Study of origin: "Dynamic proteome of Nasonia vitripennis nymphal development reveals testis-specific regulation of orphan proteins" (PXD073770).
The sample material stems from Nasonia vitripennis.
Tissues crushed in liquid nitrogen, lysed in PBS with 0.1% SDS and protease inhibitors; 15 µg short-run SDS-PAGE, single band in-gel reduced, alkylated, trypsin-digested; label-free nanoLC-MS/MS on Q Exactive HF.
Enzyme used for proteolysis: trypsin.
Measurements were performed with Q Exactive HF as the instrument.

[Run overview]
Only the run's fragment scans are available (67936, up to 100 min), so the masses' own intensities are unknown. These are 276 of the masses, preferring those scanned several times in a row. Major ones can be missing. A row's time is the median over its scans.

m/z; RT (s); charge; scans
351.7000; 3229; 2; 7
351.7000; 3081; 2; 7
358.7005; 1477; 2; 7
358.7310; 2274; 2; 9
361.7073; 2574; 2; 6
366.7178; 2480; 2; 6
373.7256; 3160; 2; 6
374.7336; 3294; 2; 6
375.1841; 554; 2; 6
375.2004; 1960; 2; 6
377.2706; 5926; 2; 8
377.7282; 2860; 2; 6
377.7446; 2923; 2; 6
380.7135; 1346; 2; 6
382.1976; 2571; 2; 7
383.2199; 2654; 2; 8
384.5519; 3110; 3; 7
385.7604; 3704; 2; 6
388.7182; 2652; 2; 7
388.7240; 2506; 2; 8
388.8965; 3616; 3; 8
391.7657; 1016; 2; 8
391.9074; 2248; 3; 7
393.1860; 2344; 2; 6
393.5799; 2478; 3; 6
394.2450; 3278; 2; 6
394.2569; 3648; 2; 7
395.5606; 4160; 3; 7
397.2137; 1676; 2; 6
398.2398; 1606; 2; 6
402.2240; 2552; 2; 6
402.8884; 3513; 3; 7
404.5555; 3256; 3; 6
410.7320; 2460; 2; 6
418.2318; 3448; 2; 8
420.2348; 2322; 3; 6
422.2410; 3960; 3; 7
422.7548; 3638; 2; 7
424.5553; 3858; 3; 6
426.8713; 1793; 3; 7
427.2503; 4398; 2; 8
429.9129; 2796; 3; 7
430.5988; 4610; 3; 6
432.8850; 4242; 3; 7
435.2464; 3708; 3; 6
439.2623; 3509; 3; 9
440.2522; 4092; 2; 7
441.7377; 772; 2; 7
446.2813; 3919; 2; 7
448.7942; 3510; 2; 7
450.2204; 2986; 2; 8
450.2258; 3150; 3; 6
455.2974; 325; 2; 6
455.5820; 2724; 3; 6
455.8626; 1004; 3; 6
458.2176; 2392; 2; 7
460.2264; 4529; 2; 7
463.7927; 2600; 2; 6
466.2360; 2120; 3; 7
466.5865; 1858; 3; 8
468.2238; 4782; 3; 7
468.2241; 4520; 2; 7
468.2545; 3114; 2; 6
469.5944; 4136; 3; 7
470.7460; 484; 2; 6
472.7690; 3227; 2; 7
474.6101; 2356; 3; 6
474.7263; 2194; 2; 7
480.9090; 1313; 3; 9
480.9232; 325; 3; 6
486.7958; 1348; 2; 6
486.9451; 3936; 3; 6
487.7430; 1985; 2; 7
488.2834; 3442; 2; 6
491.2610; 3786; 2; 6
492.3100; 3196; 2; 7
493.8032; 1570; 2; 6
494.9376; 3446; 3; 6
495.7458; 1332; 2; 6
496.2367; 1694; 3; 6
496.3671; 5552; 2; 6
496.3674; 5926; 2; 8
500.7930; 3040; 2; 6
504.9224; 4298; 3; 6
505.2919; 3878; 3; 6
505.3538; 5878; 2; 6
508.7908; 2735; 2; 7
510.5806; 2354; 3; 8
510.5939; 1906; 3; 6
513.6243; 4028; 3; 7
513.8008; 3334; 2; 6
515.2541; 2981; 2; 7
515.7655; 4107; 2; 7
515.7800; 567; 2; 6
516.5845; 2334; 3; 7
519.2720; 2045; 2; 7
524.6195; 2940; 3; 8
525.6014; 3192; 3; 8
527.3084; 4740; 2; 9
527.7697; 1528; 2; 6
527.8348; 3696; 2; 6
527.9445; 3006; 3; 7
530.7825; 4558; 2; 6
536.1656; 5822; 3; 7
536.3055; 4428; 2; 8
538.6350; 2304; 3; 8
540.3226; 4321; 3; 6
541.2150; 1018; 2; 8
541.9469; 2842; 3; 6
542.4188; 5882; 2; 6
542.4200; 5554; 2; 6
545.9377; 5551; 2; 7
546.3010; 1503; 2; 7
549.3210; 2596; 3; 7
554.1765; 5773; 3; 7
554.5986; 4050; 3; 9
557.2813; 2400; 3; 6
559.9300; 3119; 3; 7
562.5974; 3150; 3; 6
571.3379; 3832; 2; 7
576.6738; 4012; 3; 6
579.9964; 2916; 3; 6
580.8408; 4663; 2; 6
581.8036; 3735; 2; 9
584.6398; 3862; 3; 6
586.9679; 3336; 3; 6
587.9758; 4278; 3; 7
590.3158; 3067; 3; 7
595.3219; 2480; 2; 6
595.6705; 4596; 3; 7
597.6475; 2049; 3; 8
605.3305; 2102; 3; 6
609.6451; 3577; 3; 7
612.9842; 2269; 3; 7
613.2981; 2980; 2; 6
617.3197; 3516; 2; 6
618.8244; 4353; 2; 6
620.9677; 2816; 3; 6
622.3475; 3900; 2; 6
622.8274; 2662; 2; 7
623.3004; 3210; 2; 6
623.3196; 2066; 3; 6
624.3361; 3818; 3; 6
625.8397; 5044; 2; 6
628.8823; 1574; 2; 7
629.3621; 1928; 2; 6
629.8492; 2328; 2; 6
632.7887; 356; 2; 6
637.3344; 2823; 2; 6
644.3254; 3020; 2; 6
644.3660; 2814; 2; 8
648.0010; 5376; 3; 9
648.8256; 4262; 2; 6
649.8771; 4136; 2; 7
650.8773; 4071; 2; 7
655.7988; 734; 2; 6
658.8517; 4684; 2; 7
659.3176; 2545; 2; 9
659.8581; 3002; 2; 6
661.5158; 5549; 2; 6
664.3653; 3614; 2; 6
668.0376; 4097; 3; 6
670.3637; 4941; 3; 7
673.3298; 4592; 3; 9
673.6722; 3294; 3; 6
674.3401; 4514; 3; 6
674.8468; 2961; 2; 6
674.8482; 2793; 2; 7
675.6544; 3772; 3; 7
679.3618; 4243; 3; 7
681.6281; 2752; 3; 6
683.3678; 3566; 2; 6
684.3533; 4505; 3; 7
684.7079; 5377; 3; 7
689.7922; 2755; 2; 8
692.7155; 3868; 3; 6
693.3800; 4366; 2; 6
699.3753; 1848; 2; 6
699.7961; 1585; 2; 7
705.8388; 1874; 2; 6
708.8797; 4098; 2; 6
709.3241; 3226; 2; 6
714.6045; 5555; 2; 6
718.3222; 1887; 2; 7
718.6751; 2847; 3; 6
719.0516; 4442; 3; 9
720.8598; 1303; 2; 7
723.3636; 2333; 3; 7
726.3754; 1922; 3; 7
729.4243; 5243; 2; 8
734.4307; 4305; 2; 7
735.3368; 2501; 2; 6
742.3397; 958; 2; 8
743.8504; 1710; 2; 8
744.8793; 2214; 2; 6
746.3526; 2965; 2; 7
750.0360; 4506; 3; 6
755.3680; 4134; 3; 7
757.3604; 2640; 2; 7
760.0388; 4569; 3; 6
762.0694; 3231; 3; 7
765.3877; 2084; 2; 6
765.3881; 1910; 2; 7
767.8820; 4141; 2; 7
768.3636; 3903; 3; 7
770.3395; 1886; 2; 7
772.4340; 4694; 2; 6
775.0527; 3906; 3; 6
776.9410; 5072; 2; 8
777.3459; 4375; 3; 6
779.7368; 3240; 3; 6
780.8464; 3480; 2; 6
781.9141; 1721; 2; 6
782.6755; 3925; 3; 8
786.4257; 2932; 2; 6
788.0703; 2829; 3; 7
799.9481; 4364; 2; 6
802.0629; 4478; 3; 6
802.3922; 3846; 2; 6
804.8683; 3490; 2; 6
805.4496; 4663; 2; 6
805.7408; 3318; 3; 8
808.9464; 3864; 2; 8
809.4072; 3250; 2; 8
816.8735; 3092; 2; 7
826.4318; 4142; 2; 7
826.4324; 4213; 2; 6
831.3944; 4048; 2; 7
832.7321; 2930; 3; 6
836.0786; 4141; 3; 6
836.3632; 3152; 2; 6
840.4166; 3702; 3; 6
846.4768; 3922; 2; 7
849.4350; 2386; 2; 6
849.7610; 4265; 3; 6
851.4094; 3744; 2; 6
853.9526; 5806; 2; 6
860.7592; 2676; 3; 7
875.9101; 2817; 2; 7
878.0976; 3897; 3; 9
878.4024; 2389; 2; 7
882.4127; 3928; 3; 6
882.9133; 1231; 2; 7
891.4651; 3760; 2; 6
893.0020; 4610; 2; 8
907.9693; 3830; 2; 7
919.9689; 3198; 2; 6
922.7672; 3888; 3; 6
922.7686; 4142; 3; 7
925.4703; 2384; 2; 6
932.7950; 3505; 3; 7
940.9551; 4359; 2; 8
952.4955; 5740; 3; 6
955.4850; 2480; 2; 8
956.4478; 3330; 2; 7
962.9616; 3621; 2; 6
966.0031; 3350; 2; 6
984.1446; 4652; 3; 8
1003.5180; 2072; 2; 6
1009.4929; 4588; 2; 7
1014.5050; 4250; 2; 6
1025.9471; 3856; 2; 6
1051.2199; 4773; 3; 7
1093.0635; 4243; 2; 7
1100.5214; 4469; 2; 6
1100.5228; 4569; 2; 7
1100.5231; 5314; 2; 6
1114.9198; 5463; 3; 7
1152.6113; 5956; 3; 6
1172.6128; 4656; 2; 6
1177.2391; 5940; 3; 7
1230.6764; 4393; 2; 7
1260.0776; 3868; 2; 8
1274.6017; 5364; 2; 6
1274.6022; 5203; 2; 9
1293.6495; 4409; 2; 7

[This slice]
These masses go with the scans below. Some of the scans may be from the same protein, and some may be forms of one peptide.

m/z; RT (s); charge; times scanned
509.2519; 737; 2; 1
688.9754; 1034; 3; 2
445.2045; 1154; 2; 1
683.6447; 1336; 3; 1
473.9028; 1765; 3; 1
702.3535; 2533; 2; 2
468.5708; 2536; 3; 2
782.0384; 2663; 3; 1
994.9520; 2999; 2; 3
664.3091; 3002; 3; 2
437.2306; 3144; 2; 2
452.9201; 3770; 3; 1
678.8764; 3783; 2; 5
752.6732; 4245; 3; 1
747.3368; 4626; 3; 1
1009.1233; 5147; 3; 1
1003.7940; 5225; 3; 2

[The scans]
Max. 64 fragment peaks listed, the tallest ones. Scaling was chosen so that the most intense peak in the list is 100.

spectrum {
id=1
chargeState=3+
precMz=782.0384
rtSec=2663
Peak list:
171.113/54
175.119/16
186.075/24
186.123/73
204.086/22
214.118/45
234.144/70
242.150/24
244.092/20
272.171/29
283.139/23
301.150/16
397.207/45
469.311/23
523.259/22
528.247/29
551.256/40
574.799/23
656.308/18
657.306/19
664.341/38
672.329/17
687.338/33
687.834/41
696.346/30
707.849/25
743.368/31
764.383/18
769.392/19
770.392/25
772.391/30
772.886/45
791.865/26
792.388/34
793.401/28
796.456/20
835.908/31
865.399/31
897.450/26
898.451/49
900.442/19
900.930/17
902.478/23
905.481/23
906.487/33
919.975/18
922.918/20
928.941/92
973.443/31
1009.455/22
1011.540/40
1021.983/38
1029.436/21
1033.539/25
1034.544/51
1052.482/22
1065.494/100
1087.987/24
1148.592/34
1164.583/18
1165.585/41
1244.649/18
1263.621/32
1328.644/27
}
Ranking:
1. NVSWGENAAAGSVDEETPRTPR via the M+1 peak, probability 0.90
Source protein: GTP cyclohydrolase 1 (100121765, A0A7M7TD10)
Matched peaks:
y1 175.119
a2 186.123
b2 214.118
y2 272.171
b3-H2O 283.139
b3 301.150
y12(2+) 672.329
y13(2+) 707.849
y14(2+) 743.368
y16(2+) 835.908
y18(2+) 928.941
y19(2+) 1021.983
y20(2+) 1065.494

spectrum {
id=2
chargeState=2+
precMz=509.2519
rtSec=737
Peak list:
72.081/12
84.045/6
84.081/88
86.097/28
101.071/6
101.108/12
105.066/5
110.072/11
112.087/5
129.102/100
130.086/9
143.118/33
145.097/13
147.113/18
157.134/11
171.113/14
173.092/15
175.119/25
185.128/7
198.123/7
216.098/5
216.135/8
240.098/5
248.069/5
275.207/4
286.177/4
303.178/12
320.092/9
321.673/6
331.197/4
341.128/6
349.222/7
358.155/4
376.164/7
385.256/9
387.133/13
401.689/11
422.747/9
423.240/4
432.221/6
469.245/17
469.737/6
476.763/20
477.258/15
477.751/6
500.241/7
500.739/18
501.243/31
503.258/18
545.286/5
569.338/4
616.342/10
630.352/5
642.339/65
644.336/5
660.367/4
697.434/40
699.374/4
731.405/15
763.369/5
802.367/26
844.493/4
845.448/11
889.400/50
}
Ranking:
1. KSC(cam)PC(cam)PLR, probability 0.99
Source protein: GTP cyclohydrolase 1 (100121765, A0A7M7TD10)
Matched peaks:
K-NH3 immonium 84.081
L/I immonium 86.097
a1 101.108
R-NH3 immonium 112.087
y1 175.119
b2-H2O 198.123
b2 216.135
y5(2+) 321.673
b3-H2O 358.155
b3 376.164
y3 385.256
y6(2+) 401.689
precursor-H2O(2+) 500.241
precursor-NH3(2+) 500.739
y4 545.286
y5 642.339
y6 802.367
y7 889.400

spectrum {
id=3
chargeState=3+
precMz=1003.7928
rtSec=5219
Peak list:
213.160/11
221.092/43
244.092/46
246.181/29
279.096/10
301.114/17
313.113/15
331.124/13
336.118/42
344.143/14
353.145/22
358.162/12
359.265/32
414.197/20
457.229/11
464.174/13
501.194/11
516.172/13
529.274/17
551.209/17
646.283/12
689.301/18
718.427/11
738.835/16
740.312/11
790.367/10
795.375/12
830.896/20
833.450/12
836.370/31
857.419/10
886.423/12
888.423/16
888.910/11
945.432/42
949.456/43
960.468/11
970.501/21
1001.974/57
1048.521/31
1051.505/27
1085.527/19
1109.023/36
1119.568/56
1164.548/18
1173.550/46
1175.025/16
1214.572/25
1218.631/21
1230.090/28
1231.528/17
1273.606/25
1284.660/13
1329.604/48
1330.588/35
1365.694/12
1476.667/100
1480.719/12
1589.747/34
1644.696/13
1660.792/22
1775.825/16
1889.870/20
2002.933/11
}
Ranking:
1. GYDQSLEDVLNDAIFDEDHDEMVLVK, probability 0.99
Source protein: GTP cyclohydrolase 1 (100121765, A0A7M7TD10)
Matched peaks:
b2 221.092
DQ internal 244.092
y2 246.181
YD internal 279.096
NDA internal 301.114
DQS-H2O internal 313.113
DQS internal 331.124
b3 336.118
EDV internal 344.143
LED internal 358.162
y3 359.265
LNDA internal 414.197
b4 464.174
b5 551.209
b6-H2O 646.283
y6 718.427
y12(2+) 738.835
y13(2+) 795.375
y14(2+) 830.896
y7 833.450
y15(2+) 888.423
y16(2+) 945.432
y8 970.501
y17(2+) 1001.974
y18(2+) 1051.505
y9 1085.527
y19(2+) 1109.023
y20-H2O(2+) 1164.548
y20(2+) 1173.550
y10 1214.572
y21(2+) 1230.090
y22(2+) 1273.606
y11 1329.604
y12 1476.667
y13 1589.747
y14 1660.792
y15 1775.825
y16 1889.870
y17 2002.933
Probable co-eluting peptide: IVEDADFVAVLFC(cam)PGAER (2+), giving b2 213.160, b4 457.229, y5 529.274, y6 689.301, y7 836.370, y8 949.456, b9 960.468, y9 1048.521, y11 1218.631, y12 1365.694, y13 1480.719

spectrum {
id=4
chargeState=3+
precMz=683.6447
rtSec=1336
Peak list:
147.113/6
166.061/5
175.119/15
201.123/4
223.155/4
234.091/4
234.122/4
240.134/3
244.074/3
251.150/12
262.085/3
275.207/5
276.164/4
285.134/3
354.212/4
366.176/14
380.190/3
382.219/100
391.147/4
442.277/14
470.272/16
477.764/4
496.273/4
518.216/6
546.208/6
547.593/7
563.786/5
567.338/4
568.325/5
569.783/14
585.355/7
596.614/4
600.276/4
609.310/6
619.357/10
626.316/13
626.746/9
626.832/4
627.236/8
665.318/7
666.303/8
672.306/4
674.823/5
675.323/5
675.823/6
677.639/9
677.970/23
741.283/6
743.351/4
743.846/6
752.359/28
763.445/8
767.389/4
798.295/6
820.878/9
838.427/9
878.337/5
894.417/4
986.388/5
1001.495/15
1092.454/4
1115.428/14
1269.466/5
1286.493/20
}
Ranking:
1. C(cam)TFHHDMELDHRPPTR, probability 0.99
Source protein: GTP cyclohydrolase 1 (100121765, A0A7M7TD10)
Matched peaks:
y1 175.119
a2 234.091
b2-H2O 244.074
b2 262.085
y2 276.164
FH internal 285.134
LDH internal 366.176
y6(2+) 382.219
b3-H2O 391.147
y4 470.272
y8(2+) 496.273
a4 518.216
b4 546.208
y13(3+) 547.593
y14(3+) 596.614
y10(2+) 626.316
y11-H2O(2+) 674.823
y11-NH3(2+) 675.323
y11-NH3(2+) iso1 675.823
precursor-H2O(3+) 677.639
precursor-NH3(3+) 677.970
y12-H2O(2+) 743.351
y12-NH3(2+) 743.846
y12(2+) 752.359
b6 798.295
y13(2+) 820.878
y14(2+) 894.417
b10 1286.493

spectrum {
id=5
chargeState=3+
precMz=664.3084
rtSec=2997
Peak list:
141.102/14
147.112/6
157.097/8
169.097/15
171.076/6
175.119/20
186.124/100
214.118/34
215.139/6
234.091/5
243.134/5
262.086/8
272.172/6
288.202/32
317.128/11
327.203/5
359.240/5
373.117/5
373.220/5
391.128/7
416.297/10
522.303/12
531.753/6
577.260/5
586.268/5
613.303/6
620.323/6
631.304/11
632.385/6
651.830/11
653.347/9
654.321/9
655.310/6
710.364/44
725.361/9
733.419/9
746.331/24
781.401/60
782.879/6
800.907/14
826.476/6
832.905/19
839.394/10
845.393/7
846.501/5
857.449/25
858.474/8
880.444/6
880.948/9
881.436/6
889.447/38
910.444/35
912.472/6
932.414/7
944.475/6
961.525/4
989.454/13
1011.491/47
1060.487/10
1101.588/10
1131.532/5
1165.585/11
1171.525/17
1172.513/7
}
Ranking:
1. NVSWGENAAAGSVDEETPR via the M+2 peak, probability 0.95
Source protein: GTP cyclohydrolase 1 (100121765, A0A7M7TD10)
Matched peaks:
y1 175.119
a2 186.124
b2 214.118
y2 272.172
y3 373.220
y5 631.304
y6 746.331
y7 845.393
y9 989.454
y10 1060.487
y11 1131.532

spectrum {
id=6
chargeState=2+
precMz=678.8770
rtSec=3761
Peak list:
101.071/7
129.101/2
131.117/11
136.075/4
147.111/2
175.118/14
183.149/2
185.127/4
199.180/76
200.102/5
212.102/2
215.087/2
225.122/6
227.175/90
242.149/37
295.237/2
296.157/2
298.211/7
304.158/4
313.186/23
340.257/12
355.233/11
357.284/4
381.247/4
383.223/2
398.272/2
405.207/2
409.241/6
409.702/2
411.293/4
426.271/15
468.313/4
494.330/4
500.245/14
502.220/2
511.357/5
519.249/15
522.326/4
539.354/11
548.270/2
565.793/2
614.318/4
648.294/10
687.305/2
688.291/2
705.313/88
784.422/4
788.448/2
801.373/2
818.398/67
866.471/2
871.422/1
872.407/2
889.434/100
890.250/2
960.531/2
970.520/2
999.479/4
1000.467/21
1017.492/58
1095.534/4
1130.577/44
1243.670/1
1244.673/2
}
Ranking:
1. LLLQALGENTER, probability 0.99
Source protein: GTP cyclohydrolase 1 (100121765, A0A7M7TD10)
Matched peaks:
Q immonium 101.071
y1 175.118
AL internal 185.127
a2 199.180
QA internal 200.102
b2 227.175
LQ internal 242.149
y2 304.158
LQA internal 313.186
b3 340.257
LLQ internal 355.233
y3 405.207
y7(2+) 409.702
LLQA internal 426.271
b4 468.313
y9-H2O(2+) 500.245
y4-NH3 502.220
a5 511.357
y4 519.249
b5-NH3 522.326
b5 539.354
y10(2+) 565.793
y5 648.294
y6-H2O 687.305
y6-NH3 688.291
y6 705.313
y7-NH3 801.373
y7 818.398
y8-H2O 871.422
y8-NH3 872.407
y8 889.434
y9-H2O 999.479
y9-NH3 1000.467
y9 1017.492
y10 1130.577
y11 1243.670
y11 iso1 1244.673

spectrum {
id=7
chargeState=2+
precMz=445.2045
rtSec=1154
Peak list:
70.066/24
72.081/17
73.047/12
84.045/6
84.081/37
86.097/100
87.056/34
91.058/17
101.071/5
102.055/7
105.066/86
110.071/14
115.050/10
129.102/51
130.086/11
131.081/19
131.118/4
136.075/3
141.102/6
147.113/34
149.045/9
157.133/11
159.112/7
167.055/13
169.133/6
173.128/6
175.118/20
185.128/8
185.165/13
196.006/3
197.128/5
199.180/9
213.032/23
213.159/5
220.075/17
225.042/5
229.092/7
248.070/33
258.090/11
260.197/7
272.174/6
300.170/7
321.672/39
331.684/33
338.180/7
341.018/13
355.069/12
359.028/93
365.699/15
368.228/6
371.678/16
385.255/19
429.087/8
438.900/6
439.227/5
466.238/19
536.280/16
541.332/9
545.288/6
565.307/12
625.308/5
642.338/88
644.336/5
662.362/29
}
Compared with scan 2, this peptide measures about 128.09 Da lighter. The peaks in common include that scan's y1, y3, y4, y5 and y5(2+). Moved by the same mass: that scan's b3 to 248.070 (b2 here).
Ranking:
1. SC(cam)PC(cam)PLR, probability 0.98
Source protein: GTP cyclohydrolase 1 (100121765, A0A7M7TD10)
Matched peaks:
P immonium 70.066
L/I immonium 86.097
y1 175.118
a2 220.075
b2 248.070
y5(2+) 321.672
y3-NH3 368.228
y3 385.255
y4 545.288
y5-NH3 625.308
y5 642.338

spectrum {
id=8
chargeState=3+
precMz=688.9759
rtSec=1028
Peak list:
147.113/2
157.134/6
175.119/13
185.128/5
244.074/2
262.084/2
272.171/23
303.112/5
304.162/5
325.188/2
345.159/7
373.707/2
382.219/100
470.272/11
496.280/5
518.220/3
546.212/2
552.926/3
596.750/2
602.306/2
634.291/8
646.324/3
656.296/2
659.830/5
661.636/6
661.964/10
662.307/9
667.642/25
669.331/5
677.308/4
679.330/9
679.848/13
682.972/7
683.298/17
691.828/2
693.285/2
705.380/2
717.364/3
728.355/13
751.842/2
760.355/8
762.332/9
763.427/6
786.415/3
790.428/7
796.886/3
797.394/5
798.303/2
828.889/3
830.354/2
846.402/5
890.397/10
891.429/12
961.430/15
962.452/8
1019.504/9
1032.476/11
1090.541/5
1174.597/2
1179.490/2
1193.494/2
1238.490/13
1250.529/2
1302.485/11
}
Relative to scan 4, this peptide measures about 15.99 Da heavier. The peaks in common include scan 4's b2, b4, b6, y1, y4, y6(2+) and y8(2+). Shifted by that mass, divided by the ion's charge: scan 4's b10 to 1302.485, y12(2+) to 760.355, y13(2+) to 828.889, y13(3+) to 552.926.
Ranking:
1. C(cam)TFHHDM(ox)ELDHRPPTR, probability 0.99
Source protein: GTP cyclohydrolase 1 (100121765, A0A7M7TD10)
Matched peaks:
y1 175.119
b2-H2O 244.074
b2 262.084
y6-NH3(2+) 373.707
y6(2+) 382.219
y4 470.272
y8(2+) 496.280
a4 518.220
b4 546.212
y13(3+) 552.926
y11-CH4SO(2+) 659.830
precursor-CH4SO(3+) 667.642
precursor-H2O(3+) 682.972
precursor-NH3(3+) 683.298
y11(2+) 691.828
y12-CH4SO(2+) 728.355
y12-NH3(2+) 751.842
y12(2+) 760.355
y6 763.427
y13-CH4SO(2+) 796.886
b6 798.303
y13(2+) 828.889
b10-CH4SO 1238.490
b10 1302.485

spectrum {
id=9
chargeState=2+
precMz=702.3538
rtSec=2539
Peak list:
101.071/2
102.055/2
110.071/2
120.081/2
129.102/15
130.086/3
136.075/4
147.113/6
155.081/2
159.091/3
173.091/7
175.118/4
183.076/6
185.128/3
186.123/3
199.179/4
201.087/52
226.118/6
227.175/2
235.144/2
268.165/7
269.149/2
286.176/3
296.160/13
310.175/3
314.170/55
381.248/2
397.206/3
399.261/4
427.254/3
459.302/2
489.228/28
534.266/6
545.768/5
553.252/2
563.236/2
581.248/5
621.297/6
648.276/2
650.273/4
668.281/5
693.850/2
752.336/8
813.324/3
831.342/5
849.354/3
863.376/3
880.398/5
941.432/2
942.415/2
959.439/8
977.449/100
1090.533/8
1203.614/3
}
Ranking:
1. EALLPQMSHSYK, probability 0.99
Source protein: GTP cyclohydrolase 1 (100121765, A0A7M7TD10)
Matched peaks:
Q immonium 101.071
a1 102.055
H immonium 110.071
y1-H2O 129.102
y1-NH3 130.086
Y immonium 136.075
y1 147.113
a2 173.091
b2-H2O 183.076
AL internal 185.128
LL-CO internal 199.179
b2 201.087
PQ internal 226.118
LL internal 227.175
a3 286.176
b3-H2O 296.160
y2 310.175
b3 314.170
y3 397.206
a4 399.261
b4 427.254
y8(2+) 489.228
y4 534.266
y9(2+) 545.768
PQMSH internal 581.248
y5 621.297
PQMSHS internal 668.281
y6 752.336
y7-NH3 863.376
y7 880.398
y8-H2O 959.439
y8 977.449
y9 1090.533
y10 1203.614

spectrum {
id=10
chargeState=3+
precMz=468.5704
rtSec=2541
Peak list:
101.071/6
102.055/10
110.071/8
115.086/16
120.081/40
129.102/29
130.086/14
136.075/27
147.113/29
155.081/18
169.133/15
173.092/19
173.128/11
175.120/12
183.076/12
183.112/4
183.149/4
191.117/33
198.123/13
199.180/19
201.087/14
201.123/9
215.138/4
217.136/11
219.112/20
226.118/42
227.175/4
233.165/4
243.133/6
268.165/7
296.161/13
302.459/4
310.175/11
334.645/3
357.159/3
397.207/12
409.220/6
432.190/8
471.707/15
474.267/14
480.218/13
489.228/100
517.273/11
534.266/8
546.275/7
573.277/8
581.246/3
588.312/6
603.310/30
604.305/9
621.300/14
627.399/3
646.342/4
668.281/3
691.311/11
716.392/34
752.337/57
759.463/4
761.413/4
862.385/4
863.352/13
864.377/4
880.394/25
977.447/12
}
Same neutral mass as scan 9, in a different charge state and at about the same time. Shared peaks include that scan's y2, y3, y4, y5, y6, y7, y8 and y8(2+).
Ranking:
1. EALLPQMSHSYK, probability 0.99
Source protein: GTP cyclohydrolase 1 (100121765, A0A7M7TD10)
Matched peaks:
Q immonium 101.071
a1 102.055
H immonium 110.071
y1-H2O 129.102
y1-NH3 130.086
Y immonium 136.075
y1 147.113
a2 173.092
b2-H2O 183.076
PQ-CO internal 198.123
LL-CO internal 199.180
b2 201.087
PQ internal 226.118
LL internal 227.175
b3-H2O 296.161
y2 310.175
PQM internal 357.159
y3 397.207
y7-NH3(2+) 432.190
y8-H2O(2+) 480.218
y8(2+) 489.228
y4 534.266
PQMSH internal 581.246
y5 621.300
PQMSHS internal 668.281
y6 752.337
y7-H2O 862.385
y7 880.394
y8 977.447

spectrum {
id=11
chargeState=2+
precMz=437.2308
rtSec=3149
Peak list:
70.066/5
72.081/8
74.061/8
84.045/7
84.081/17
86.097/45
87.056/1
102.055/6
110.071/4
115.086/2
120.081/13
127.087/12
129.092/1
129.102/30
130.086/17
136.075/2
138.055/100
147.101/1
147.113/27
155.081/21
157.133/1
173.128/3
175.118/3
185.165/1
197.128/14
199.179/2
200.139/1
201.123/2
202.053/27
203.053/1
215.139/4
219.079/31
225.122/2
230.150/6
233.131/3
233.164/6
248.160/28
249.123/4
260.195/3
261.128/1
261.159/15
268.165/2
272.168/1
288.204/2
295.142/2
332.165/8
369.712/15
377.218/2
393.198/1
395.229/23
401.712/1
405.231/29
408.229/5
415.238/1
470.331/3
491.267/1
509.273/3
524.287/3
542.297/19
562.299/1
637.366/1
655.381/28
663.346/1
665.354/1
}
Ranking:
1. AM(ox)LFFTK, probability 0.99
Source protein: GTP cyclohydrolase 1 (100121765, A0A7M7TD10)
Matched peaks:
T immonium 74.061
K-NH3 immonium 84.081
L/I immonium 86.097
F immonium 120.081
y1-H2O 129.102
y1-NH3 130.086
y1 147.113
b2-CH4SO 155.081
b2 219.079
y2-H2O 230.150
y2 248.160
b3-CH4SO 268.165
b3 332.165
y6-CH4SO(2+) 369.712
y3-H2O 377.218
y6-NH3(2+) 393.198
y3 395.229
y6(2+) 401.712
precursor-CH4SO(2+) 405.231
LFF internal 408.229
LFFT internal 509.273
y4-H2O 524.287
y4 542.297
b5-CH4SO 562.299
y5-H2O 637.366
y5 655.381
b6-CH4SO 663.346

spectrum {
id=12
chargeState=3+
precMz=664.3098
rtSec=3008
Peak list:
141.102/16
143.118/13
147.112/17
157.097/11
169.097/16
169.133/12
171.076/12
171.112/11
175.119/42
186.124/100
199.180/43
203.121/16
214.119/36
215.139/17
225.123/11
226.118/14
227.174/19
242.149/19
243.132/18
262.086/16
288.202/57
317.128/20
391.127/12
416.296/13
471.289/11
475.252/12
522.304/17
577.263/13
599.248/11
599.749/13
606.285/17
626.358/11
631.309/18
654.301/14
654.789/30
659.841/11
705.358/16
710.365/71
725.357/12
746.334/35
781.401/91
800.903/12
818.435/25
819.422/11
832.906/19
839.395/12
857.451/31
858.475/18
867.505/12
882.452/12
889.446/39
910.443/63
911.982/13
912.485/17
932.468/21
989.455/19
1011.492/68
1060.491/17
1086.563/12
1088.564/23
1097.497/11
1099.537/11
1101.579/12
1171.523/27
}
Ranking:
1. NVSWGENAAAGSVDEETPR via the M+2 peak, probability 0.75
Source protein: GTP cyclohydrolase 1 (100121765, A0A7M7TD10), if the peptide is right
Matched peaks:
y1 175.119
a2 186.124
b2 214.119
y5 631.309
y6 746.334
y9 989.455
y10 1060.491

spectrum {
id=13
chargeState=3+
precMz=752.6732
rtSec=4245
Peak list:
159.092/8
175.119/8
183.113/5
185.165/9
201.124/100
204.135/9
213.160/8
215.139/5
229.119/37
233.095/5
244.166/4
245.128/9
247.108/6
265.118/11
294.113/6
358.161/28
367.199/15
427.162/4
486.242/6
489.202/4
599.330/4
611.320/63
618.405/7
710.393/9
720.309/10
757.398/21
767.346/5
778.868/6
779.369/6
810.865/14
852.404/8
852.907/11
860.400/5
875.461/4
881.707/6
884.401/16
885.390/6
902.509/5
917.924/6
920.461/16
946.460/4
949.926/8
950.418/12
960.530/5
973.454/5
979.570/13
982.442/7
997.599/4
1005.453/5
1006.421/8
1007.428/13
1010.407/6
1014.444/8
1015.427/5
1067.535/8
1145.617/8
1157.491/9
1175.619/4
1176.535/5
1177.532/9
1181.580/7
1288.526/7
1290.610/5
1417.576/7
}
Ranking:
1. DIEMFSM(ox)C(cam)EHHLVPFYGK, probability 0.90
Source protein: GTP cyclohydrolase 1 (100121765, A0A7M7TD10)
Matched peaks:
LV-CO internal 185.165
a2 201.124
y2 204.135
LV internal 213.160
b2 229.119
PF internal 245.128
b3 358.161
y3 367.199
b4 489.202
y5 611.320
y6 710.393
y12(2+) 767.346
y13-CH4SO(2+) 778.868
y13-CH4SO(2+) iso1 779.369
y13(2+) 810.865
y14-CH4SO(2+) 852.404
y14-CH4SO(2+) iso1 852.907
y14(2+) 884.401
y15-CH4SO(2+) 917.924
y15(2+) 949.926
y8 960.530
y16-CH4SO(2+) 982.442
y16(2+) 1014.444
Probable co-eluting peptide: EYC(cam)TMC(cam)DLNFYGTLSSHR (3+), giving y1 175.119, y4 486.242, y5 599.330, y7 757.398, y8 920.461, y9 1067.535

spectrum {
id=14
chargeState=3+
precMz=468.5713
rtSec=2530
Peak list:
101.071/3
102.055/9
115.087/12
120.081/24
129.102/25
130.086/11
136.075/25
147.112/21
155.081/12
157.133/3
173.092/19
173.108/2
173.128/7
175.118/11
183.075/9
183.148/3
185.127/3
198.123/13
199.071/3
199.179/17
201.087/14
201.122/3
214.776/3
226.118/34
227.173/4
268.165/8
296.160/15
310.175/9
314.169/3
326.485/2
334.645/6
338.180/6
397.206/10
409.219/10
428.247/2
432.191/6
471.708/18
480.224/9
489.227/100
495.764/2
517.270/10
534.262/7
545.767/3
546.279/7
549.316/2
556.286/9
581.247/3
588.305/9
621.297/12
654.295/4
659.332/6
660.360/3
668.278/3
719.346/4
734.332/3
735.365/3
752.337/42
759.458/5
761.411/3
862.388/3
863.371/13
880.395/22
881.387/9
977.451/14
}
The same neutral mass as scan 9, in a different charge state and at about the same time. Shared peaks include that scan's y3, y4, y5, y6, y7, y8, y8(2+) and y9(2+).
Ranking:
1. EALLPQMSHSYK, probability 0.99
Source protein: GTP cyclohydrolase 1 (100121765, A0A7M7TD10)
Matched peaks:
Q immonium 101.071
a1 102.055
y1-H2O 129.102
y1-NH3 130.086
Y immonium 136.075
y1 147.112
AL-CO internal 157.133
a2 173.092
b2-H2O 183.075
AL internal 185.127
PQ-CO internal 198.123
LL-CO internal 199.179
b2 201.087
PQ internal 226.118
LL internal 227.173
b3-H2O 296.160
y2 310.175
b3 314.169
y3 397.206
y7-NH3(2+) 432.191
y8-H2O(2+) 480.224
y8(2+) 489.227
y4 534.262
y9(2+) 545.767
PQMSH internal 581.247
y5 621.297
PQMSHS internal 668.278
y6-H2O 734.332
y6 752.337
y7-H2O 862.388
y7-NH3 863.371
y7 880.395
y8 977.451

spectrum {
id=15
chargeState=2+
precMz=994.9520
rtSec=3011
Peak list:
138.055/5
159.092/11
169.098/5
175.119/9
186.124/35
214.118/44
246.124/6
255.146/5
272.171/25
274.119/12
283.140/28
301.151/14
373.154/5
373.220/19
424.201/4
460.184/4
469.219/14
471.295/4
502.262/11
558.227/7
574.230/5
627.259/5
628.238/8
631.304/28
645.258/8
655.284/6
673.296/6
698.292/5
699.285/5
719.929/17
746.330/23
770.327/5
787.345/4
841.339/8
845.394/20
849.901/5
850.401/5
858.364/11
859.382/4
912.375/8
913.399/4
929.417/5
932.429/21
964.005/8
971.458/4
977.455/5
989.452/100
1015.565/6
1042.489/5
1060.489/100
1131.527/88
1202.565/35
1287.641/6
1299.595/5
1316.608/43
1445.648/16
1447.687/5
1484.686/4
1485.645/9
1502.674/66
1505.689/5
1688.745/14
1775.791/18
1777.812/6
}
Ranking:
1. NVSWGENAAAGSVDEETPR, probability 0.99
Source protein: GTP cyclohydrolase 1 (100121765, A0A7M7TD10)
Matched peaks:
W immonium 159.092
y1 175.119
a2 186.124
b2 214.118
SW-CO internal 246.124
y2-NH3 255.146
y2 272.171
SW internal 274.119
b3-H2O 283.140
b3 301.151
y3 373.220
SWGE internal 460.184
b4-H2O 469.219
y4 502.262
y5 631.304
b6-H2O 655.284
b6 673.296
y6 746.330
b8-NH3 841.339
y7 845.394
b9 929.417
y8 932.429
y9 989.452
y10 1060.489
y11 1131.527
y12 1202.565
y13 1316.608
y14 1445.648
y15-NH3 1485.645
y15 1502.674
y16 1688.745
y17 1775.791

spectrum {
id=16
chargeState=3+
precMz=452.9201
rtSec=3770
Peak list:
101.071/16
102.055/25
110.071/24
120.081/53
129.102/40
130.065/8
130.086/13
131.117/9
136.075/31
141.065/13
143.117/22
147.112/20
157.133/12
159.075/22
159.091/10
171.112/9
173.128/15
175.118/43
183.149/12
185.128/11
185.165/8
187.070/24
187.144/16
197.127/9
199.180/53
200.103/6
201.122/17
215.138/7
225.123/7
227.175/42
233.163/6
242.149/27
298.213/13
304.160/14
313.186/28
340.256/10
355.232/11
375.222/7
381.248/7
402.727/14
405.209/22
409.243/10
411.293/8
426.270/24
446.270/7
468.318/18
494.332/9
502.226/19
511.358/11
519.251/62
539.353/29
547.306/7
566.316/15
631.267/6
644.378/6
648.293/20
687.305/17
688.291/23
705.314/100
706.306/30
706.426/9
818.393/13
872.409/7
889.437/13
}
The same neutral mass as scan 6, in a different charge state and at about the same time. Shared peaks include scan 6's y1, y2, y3, y4, y5, y6, y7 and y8.
Ranking:
1. LLLQALGENTER, probability 0.99
Source protein: GTP cyclohydrolase 1 (100121765, A0A7M7TD10)
Matched peaks:
Q immonium 101.071
E immonium 102.055
LG-CO internal 143.117
AL-CO internal 157.133
GE-CO internal 159.075
LG internal 171.112
y1 175.118
AL internal 185.128
GE internal 187.070
a2 199.180
QA internal 200.103
b2 227.175
LQ internal 242.149
y2 304.160
LQA internal 313.186
b3 340.256
LLQ internal 355.232
y3 405.209
LLQA internal 426.270
b4 468.318
y4-NH3 502.226
a5 511.358
y4 519.251
b5 539.353
y5-NH3 631.267
y5 648.293
y6-H2O 687.305
y6-NH3 688.291
y6 705.314
y7 818.393
y8-NH3 872.409
y8 889.437

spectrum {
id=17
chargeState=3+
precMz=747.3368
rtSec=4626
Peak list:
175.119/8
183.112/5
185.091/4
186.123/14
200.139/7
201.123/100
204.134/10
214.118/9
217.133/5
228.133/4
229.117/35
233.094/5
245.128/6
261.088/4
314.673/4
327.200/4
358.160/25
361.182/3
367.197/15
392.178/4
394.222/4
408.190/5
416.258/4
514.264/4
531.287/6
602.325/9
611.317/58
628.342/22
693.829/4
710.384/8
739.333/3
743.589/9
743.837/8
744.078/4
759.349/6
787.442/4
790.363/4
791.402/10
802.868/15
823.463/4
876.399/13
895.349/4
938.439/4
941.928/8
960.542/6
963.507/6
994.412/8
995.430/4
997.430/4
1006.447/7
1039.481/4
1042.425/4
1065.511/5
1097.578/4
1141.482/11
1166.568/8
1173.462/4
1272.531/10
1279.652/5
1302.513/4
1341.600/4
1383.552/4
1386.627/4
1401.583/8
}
Relative to scan 13, the neutral mass is about 16.01 Da lighter. The peaks in common include that scan's b2, b3, y2, y3, y5, y6 and y8. Moved by the same mass, divided by the ion's charge: that scan's y12(2+) to 759.349, y13(2+) to 802.868, y14(2+) to 876.399, y15(2+) to 941.928, y16(2+) to 1006.447.
Ranking:
1. DIEMFSMC(cam)EHHLVPFYGK, probability 0.99
Source protein: GTP cyclohydrolase 1 (100121765, A0A7M7TD10)
Matched peaks:
y2-H2O 186.123
a2 201.123
y2 204.134
PF-CO internal 217.133
b2 229.117
EM-CO internal 233.094
PF internal 245.128
EM internal 261.088
b3 358.160
y3 367.197
PFY internal 408.190
y4 514.264
y5 611.317
y11(2+) 693.829
y6 710.384
y12(2+) 759.349
y13(2+) 802.868
y7 823.463
y14(2+) 876.399
y15(2+) 941.928
y8 960.542
y16-H2O(2+) 997.430
y16(2+) 1006.447
y9 1097.578

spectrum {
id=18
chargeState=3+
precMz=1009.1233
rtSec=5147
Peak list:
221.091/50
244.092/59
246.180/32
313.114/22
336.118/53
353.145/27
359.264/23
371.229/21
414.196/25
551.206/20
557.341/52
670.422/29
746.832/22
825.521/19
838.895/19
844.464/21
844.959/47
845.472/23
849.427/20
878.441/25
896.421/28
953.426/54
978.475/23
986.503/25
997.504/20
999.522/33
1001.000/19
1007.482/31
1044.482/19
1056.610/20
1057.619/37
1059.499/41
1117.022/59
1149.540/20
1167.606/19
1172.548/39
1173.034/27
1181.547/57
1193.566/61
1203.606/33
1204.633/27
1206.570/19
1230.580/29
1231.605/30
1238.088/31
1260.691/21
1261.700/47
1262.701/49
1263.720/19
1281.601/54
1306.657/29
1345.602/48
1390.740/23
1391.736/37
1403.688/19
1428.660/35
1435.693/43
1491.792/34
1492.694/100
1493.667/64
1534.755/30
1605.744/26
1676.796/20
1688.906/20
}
Relative to scan 3, this peptide measures about 15.99 Da heavier. Shared peaks include scan 3's b2, b3, b5, y2 and y3. Shifted by that mass, divided by the ion's charge: that scan's y7 to 849.427, y8 to 986.503, y10 to 1230.580, y11 to 1345.602, y12(2+) to 746.832.
Ranking:
1. GYDQSLEDVLNDAIFDEDHDEM(ox)VLVK, probability 0.99
Source protein: GTP cyclohydrolase 1 (100121765, A0A7M7TD10)
Matched peaks:
b2 221.091
y2 246.180
b3 336.118
y3 359.264
LNDA internal 414.196
b5 551.206
y12(2+) 746.832
y14(2+) 838.895
y7 849.427
y15(2+) 896.421
y16(2+) 953.426
y8 986.503
y18(2+) 1059.499
y19(2+) 1117.022
y20-CH4SO(2+) 1149.540
y20-H2O(2+) 1172.548
y20-NH3(2+) 1173.034
y20(2+) 1181.547
y10 1230.580
y21(2+) 1238.088
y22(2+) 1281.601
y11 1345.602
y12-CH4SO 1428.660
y13 1605.744
y14 1676.796

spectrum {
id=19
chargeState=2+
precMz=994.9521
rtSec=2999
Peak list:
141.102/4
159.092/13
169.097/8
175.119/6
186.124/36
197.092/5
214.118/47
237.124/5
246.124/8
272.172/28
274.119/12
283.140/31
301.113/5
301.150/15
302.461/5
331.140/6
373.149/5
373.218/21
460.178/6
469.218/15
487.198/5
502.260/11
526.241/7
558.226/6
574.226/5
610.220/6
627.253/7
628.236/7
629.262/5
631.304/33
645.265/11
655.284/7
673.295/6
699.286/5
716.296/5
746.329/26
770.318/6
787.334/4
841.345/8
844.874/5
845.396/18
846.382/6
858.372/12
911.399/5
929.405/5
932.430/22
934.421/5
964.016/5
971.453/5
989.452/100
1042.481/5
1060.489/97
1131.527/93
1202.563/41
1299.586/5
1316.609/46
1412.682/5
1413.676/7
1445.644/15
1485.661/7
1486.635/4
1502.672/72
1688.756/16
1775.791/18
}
Same precursor as scan 15 and at about the same time. Recurring here: that scan's y10, y11, y12, y13, y14, y15, y16 and y17.
Ranking:
1. NVSWGENAAAGSVDEETPR, probability 0.99
Source protein: GTP cyclohydrolase 1 (100121765, A0A7M7TD10)
Matched peaks:
W immonium 159.092
y1 175.119
a2 186.124
b2-NH3 197.092
b2 214.118
SW-CO internal 246.124
y2 272.172
SW internal 274.119
b3-H2O 283.140
GEN internal 301.113
b3 301.150
SWG internal 331.140
WGE internal 373.149
y3 373.218
SWGE internal 460.178
b4-H2O 469.218
y4 502.260
b5-H2O 526.241
y5 631.304
b6-H2O 655.284
b6 673.295
y6 746.329
b7 787.334
b8-NH3 841.345
y16(2+) 844.874
y7 845.396
b8 858.372
b9-H2O 911.399
b9 929.405
y8 932.430
y9 989.452
y10-H2O 1042.481
y10 1060.489
y11 1131.527
y12 1202.563
y13-NH3 1299.586
y13 1316.609
y14 1445.644
y15 1502.672
y16 1688.756
y17 1775.791

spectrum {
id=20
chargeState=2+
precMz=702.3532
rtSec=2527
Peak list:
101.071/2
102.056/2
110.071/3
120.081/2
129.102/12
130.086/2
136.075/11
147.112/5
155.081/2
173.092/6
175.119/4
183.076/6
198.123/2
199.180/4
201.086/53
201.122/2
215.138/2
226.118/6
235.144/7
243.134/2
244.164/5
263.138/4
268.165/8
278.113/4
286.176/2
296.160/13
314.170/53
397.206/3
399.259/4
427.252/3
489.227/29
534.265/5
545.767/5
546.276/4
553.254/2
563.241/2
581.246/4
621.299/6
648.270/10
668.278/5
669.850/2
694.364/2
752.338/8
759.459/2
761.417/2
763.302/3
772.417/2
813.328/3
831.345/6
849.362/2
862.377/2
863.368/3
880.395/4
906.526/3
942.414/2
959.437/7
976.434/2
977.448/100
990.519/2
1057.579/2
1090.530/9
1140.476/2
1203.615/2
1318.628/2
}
The same neutral mass as scan 14, in a different charge state and at about the same time. Shared peaks include scan 14's y3, y4, y5, y6, y7, y8, y8(2+) and y9(2+).
Ranking:
1. EALLPQMSHSYK, probability 0.99
Source protein: GTP cyclohydrolase 1 (100121765, A0A7M7TD10)
Matched peaks:
Q immonium 101.071
a1 102.056
H immonium 110.071
y1-H2O 129.102
y1-NH3 130.086
Y immonium 136.075
y1 147.112
a2 173.092
b2-H2O 183.076
PQ-CO internal 198.123
b2 201.086
PQ internal 226.118
a3 286.176
b3-H2O 296.160
b3 314.170
y3 397.206
a4 399.259
b4 427.252
y8(2+) 489.227
y4 534.265
y9(2+) 545.767
PQMSH internal 581.246
y5 621.299
PQMSHS internal 668.278
y6 752.338
y7-H2O 862.377
y7-NH3 863.368
y7 880.395
y8-H2O 959.437
y8 977.448
y9 1090.530
y10 1203.615

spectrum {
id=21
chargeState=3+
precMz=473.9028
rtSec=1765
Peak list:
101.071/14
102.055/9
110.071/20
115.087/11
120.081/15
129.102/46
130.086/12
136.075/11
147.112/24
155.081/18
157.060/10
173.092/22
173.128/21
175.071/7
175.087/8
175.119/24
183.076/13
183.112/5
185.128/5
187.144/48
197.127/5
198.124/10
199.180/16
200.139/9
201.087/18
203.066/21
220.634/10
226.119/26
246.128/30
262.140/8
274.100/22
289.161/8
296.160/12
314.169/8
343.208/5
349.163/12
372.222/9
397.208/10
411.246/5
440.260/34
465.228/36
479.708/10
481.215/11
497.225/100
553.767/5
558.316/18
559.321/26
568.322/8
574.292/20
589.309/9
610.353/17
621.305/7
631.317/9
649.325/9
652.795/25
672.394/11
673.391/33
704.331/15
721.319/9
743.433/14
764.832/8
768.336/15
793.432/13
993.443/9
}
Relative to scan 9, this peptide measures about 15.99 Da heavier. The peaks in common include scan 9's b2, b3, y1 and y3. Moved by the same mass, divided by the ion's charge: that scan's y6 to 768.336, y8 to 993.443, y8(2+) to 497.225, y9(2+) to 553.767.
Ranking:
1. EALLPQM(ox)SHSYK, probability 0.99
Source protein: GTP cyclohydrolase 1 (100121765, A0A7M7TD10)
Matched peaks:
Q immonium 101.071
a1 102.055
H immonium 110.071
y1-H2O 129.102
y1-NH3 130.086
Y immonium 136.075
y1 147.112
a2 173.092
b2-H2O 183.076
b2 201.087
b3-H2O 296.160
b3 314.169
y3 397.208
y8-CH4SO(2+) 465.228
y8(2+) 497.225
y9(2+) 553.767
y6-CH4SO 704.331
y6 768.336
y8 993.443
Probable co-eluting peptide: EASLKVPQQPPAR (3+), giving y1 175.119, y3 343.208, y4 440.260, y5 568.322, y7 793.432

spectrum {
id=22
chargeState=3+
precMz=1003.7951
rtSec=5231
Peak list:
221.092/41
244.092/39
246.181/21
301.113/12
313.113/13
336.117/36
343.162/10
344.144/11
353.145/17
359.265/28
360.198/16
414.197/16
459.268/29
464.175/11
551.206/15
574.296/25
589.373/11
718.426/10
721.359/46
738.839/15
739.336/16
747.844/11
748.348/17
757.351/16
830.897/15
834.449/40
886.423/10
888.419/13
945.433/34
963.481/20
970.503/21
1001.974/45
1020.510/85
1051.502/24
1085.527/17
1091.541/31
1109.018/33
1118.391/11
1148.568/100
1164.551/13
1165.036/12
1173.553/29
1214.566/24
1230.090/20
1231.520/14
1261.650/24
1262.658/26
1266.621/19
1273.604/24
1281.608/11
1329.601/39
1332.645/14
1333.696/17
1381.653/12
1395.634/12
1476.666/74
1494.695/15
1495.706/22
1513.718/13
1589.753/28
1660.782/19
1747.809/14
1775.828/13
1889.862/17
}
Same precursor as scan 3 and at about the same time. Shared peaks include scan 3's y16, y16(2+), y17(2+), y18(2+), y19(2+), y20(2+), y21(2+) and y22(2+).
Ranking:
1. GYDQSLEDVLNDAIFDEDHDEMVLVK, probability 0.99
Source protein: GTP cyclohydrolase 1 (100121765, A0A7M7TD10)
Matched peaks:
b2 221.092
DQ internal 244.092
y2 246.181
NDA internal 301.113
b3 336.117
LND internal 343.162
EDV internal 344.144
y3 359.265
LNDA internal 414.197
b4 464.175
b5 551.206
y5 589.373
y6 718.426
y12(2+) 738.839
y12(2+) iso1 739.336
y14(2+) 830.897
y15(2+) 888.419
y16(2+) 945.433
y8 970.503
y17(2+) 1001.974
y18(2+) 1051.502
y9 1085.527
y19(2+) 1109.018
y20-H2O(2+) 1164.551
y20-NH3(2+) 1165.036
y20(2+) 1173.553
y10 1214.566
y21(2+) 1230.090
y22(2+) 1273.604
y11 1329.601
y12 1476.666
y13 1589.753
y14 1660.782
y15 1775.828
y16 1889.862

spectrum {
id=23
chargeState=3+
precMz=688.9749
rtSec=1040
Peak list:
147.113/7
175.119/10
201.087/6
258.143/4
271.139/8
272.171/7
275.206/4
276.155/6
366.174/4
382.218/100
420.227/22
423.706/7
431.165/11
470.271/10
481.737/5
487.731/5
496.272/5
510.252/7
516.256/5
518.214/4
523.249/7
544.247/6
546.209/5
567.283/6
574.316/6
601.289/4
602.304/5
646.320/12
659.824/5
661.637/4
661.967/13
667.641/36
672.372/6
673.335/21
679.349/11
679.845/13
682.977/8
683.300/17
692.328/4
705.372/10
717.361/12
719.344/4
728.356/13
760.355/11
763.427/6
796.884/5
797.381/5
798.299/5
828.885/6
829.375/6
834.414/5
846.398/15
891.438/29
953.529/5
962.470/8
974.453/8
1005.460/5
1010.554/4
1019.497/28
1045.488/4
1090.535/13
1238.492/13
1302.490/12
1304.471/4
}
The same precursor as scan 8 and at about the same time. Shared peaks include scan 8's b10, y1, y4, y6, y6(2+), y8(2+), y12(2+) and y13(2+).
Ranking:
1. C(cam)TFHHDM(ox)ELDHRPPTR, probability 0.90
Source protein: GTP cyclohydrolase 1 (100121765, A0A7M7TD10)
Matched peaks:
y1 175.119
LDH internal 366.174
y6(2+) 382.218
y4 470.271
y8(2+) 496.272
a4 518.214
b4 546.209
precursor-CH4SO(3+) 667.641
precursor-H2O(3+) 682.977
precursor-NH3(3+) 683.300
y12-CH4SO(2+) 728.356
y12(2+) 760.355
y6 763.427
y13-CH4SO(2+) 796.884
y13-CH4SO(2+) iso1 797.381
b6 798.299
y13(2+) 828.885
b10-CH4SO 1238.492
b10 1302.490

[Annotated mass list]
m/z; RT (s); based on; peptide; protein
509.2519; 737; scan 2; KSC(cam)PC(cam)PLR; GTP cyclohydrolase 1 (A0A7M7TD10)
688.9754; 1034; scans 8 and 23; C(cam)TFHHDM(ox)ELDHRPPTR; GTP cyclohydrolase 1 (A0A7M7TD10)
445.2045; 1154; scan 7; SC(cam)PC(cam)PLR; GTP cyclohydrolase 1 (A0A7M7TD10)
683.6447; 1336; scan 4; C(cam)TFHHDMELDHRPPTR; GTP cyclohydrolase 1 (A0A7M7TD10)
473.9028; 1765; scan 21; EALLPQM(ox)SHSYK; GTP cyclohydrolase 1 (A0A7M7TD10)
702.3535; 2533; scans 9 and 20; EALLPQMSHSYK; GTP cyclohydrolase 1 (A0A7M7TD10)
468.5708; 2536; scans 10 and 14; EALLPQMSHSYK; GTP cyclohydrolase 1 (A0A7M7TD10)
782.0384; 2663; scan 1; NVSWGENAAAGSVDEETPRTPR via the M+1 peak; GTP cyclohydrolase 1 (A0A7M7TD10)
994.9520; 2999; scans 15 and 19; NVSWGENAAAGSVDEETPR; GTP cyclohydrolase 1 (A0A7M7TD10)
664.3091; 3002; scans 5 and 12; NVSWGENAAAGSVDEETPR via the M+2 peak; GTP cyclohydrolase 1 (A0A7M7TD10)
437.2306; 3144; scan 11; AM(ox)LFFTK; GTP cyclohydrolase 1 (A0A7M7TD10)
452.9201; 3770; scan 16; LLLQALGENTER; GTP cyclohydrolase 1 (A0A7M7TD10)
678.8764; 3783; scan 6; LLLQALGENTER; GTP cyclohydrolase 1 (A0A7M7TD10)
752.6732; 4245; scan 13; DIEMFSM(ox)C(cam)EHHLVPFYGK; GTP cyclohydrolase 1 (A0A7M7TD10)
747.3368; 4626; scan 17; DIEMFSMC(cam)EHHLVPFYGK; GTP cyclohydrolase 1 (A0A7M7TD10)
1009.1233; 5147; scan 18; GYDQSLEDVLNDAIFDEDHDEM(ox)VLVK; GTP cyclohydrolase 1 (A0A7M7TD10)
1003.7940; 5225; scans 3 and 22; GYDQSLEDVLNDAIFDEDHDEMVLVK; GTP cyclohydrolase 1 (A0A7M7TD10)

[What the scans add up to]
- Scans 1, 2, 3, 4, 5, 6, 7, 8, 9, 10, 11, 13, 14, 15, 16, 17, 18, 19, 20, 21, 22 and 23: 10 peptides of GTP cyclohydrolase 1 (100121765, A0A7M7TD10). These scans cover residues 19-48, 58-97 and 110-160 of its 260 residues. Scan 12 may belong here too.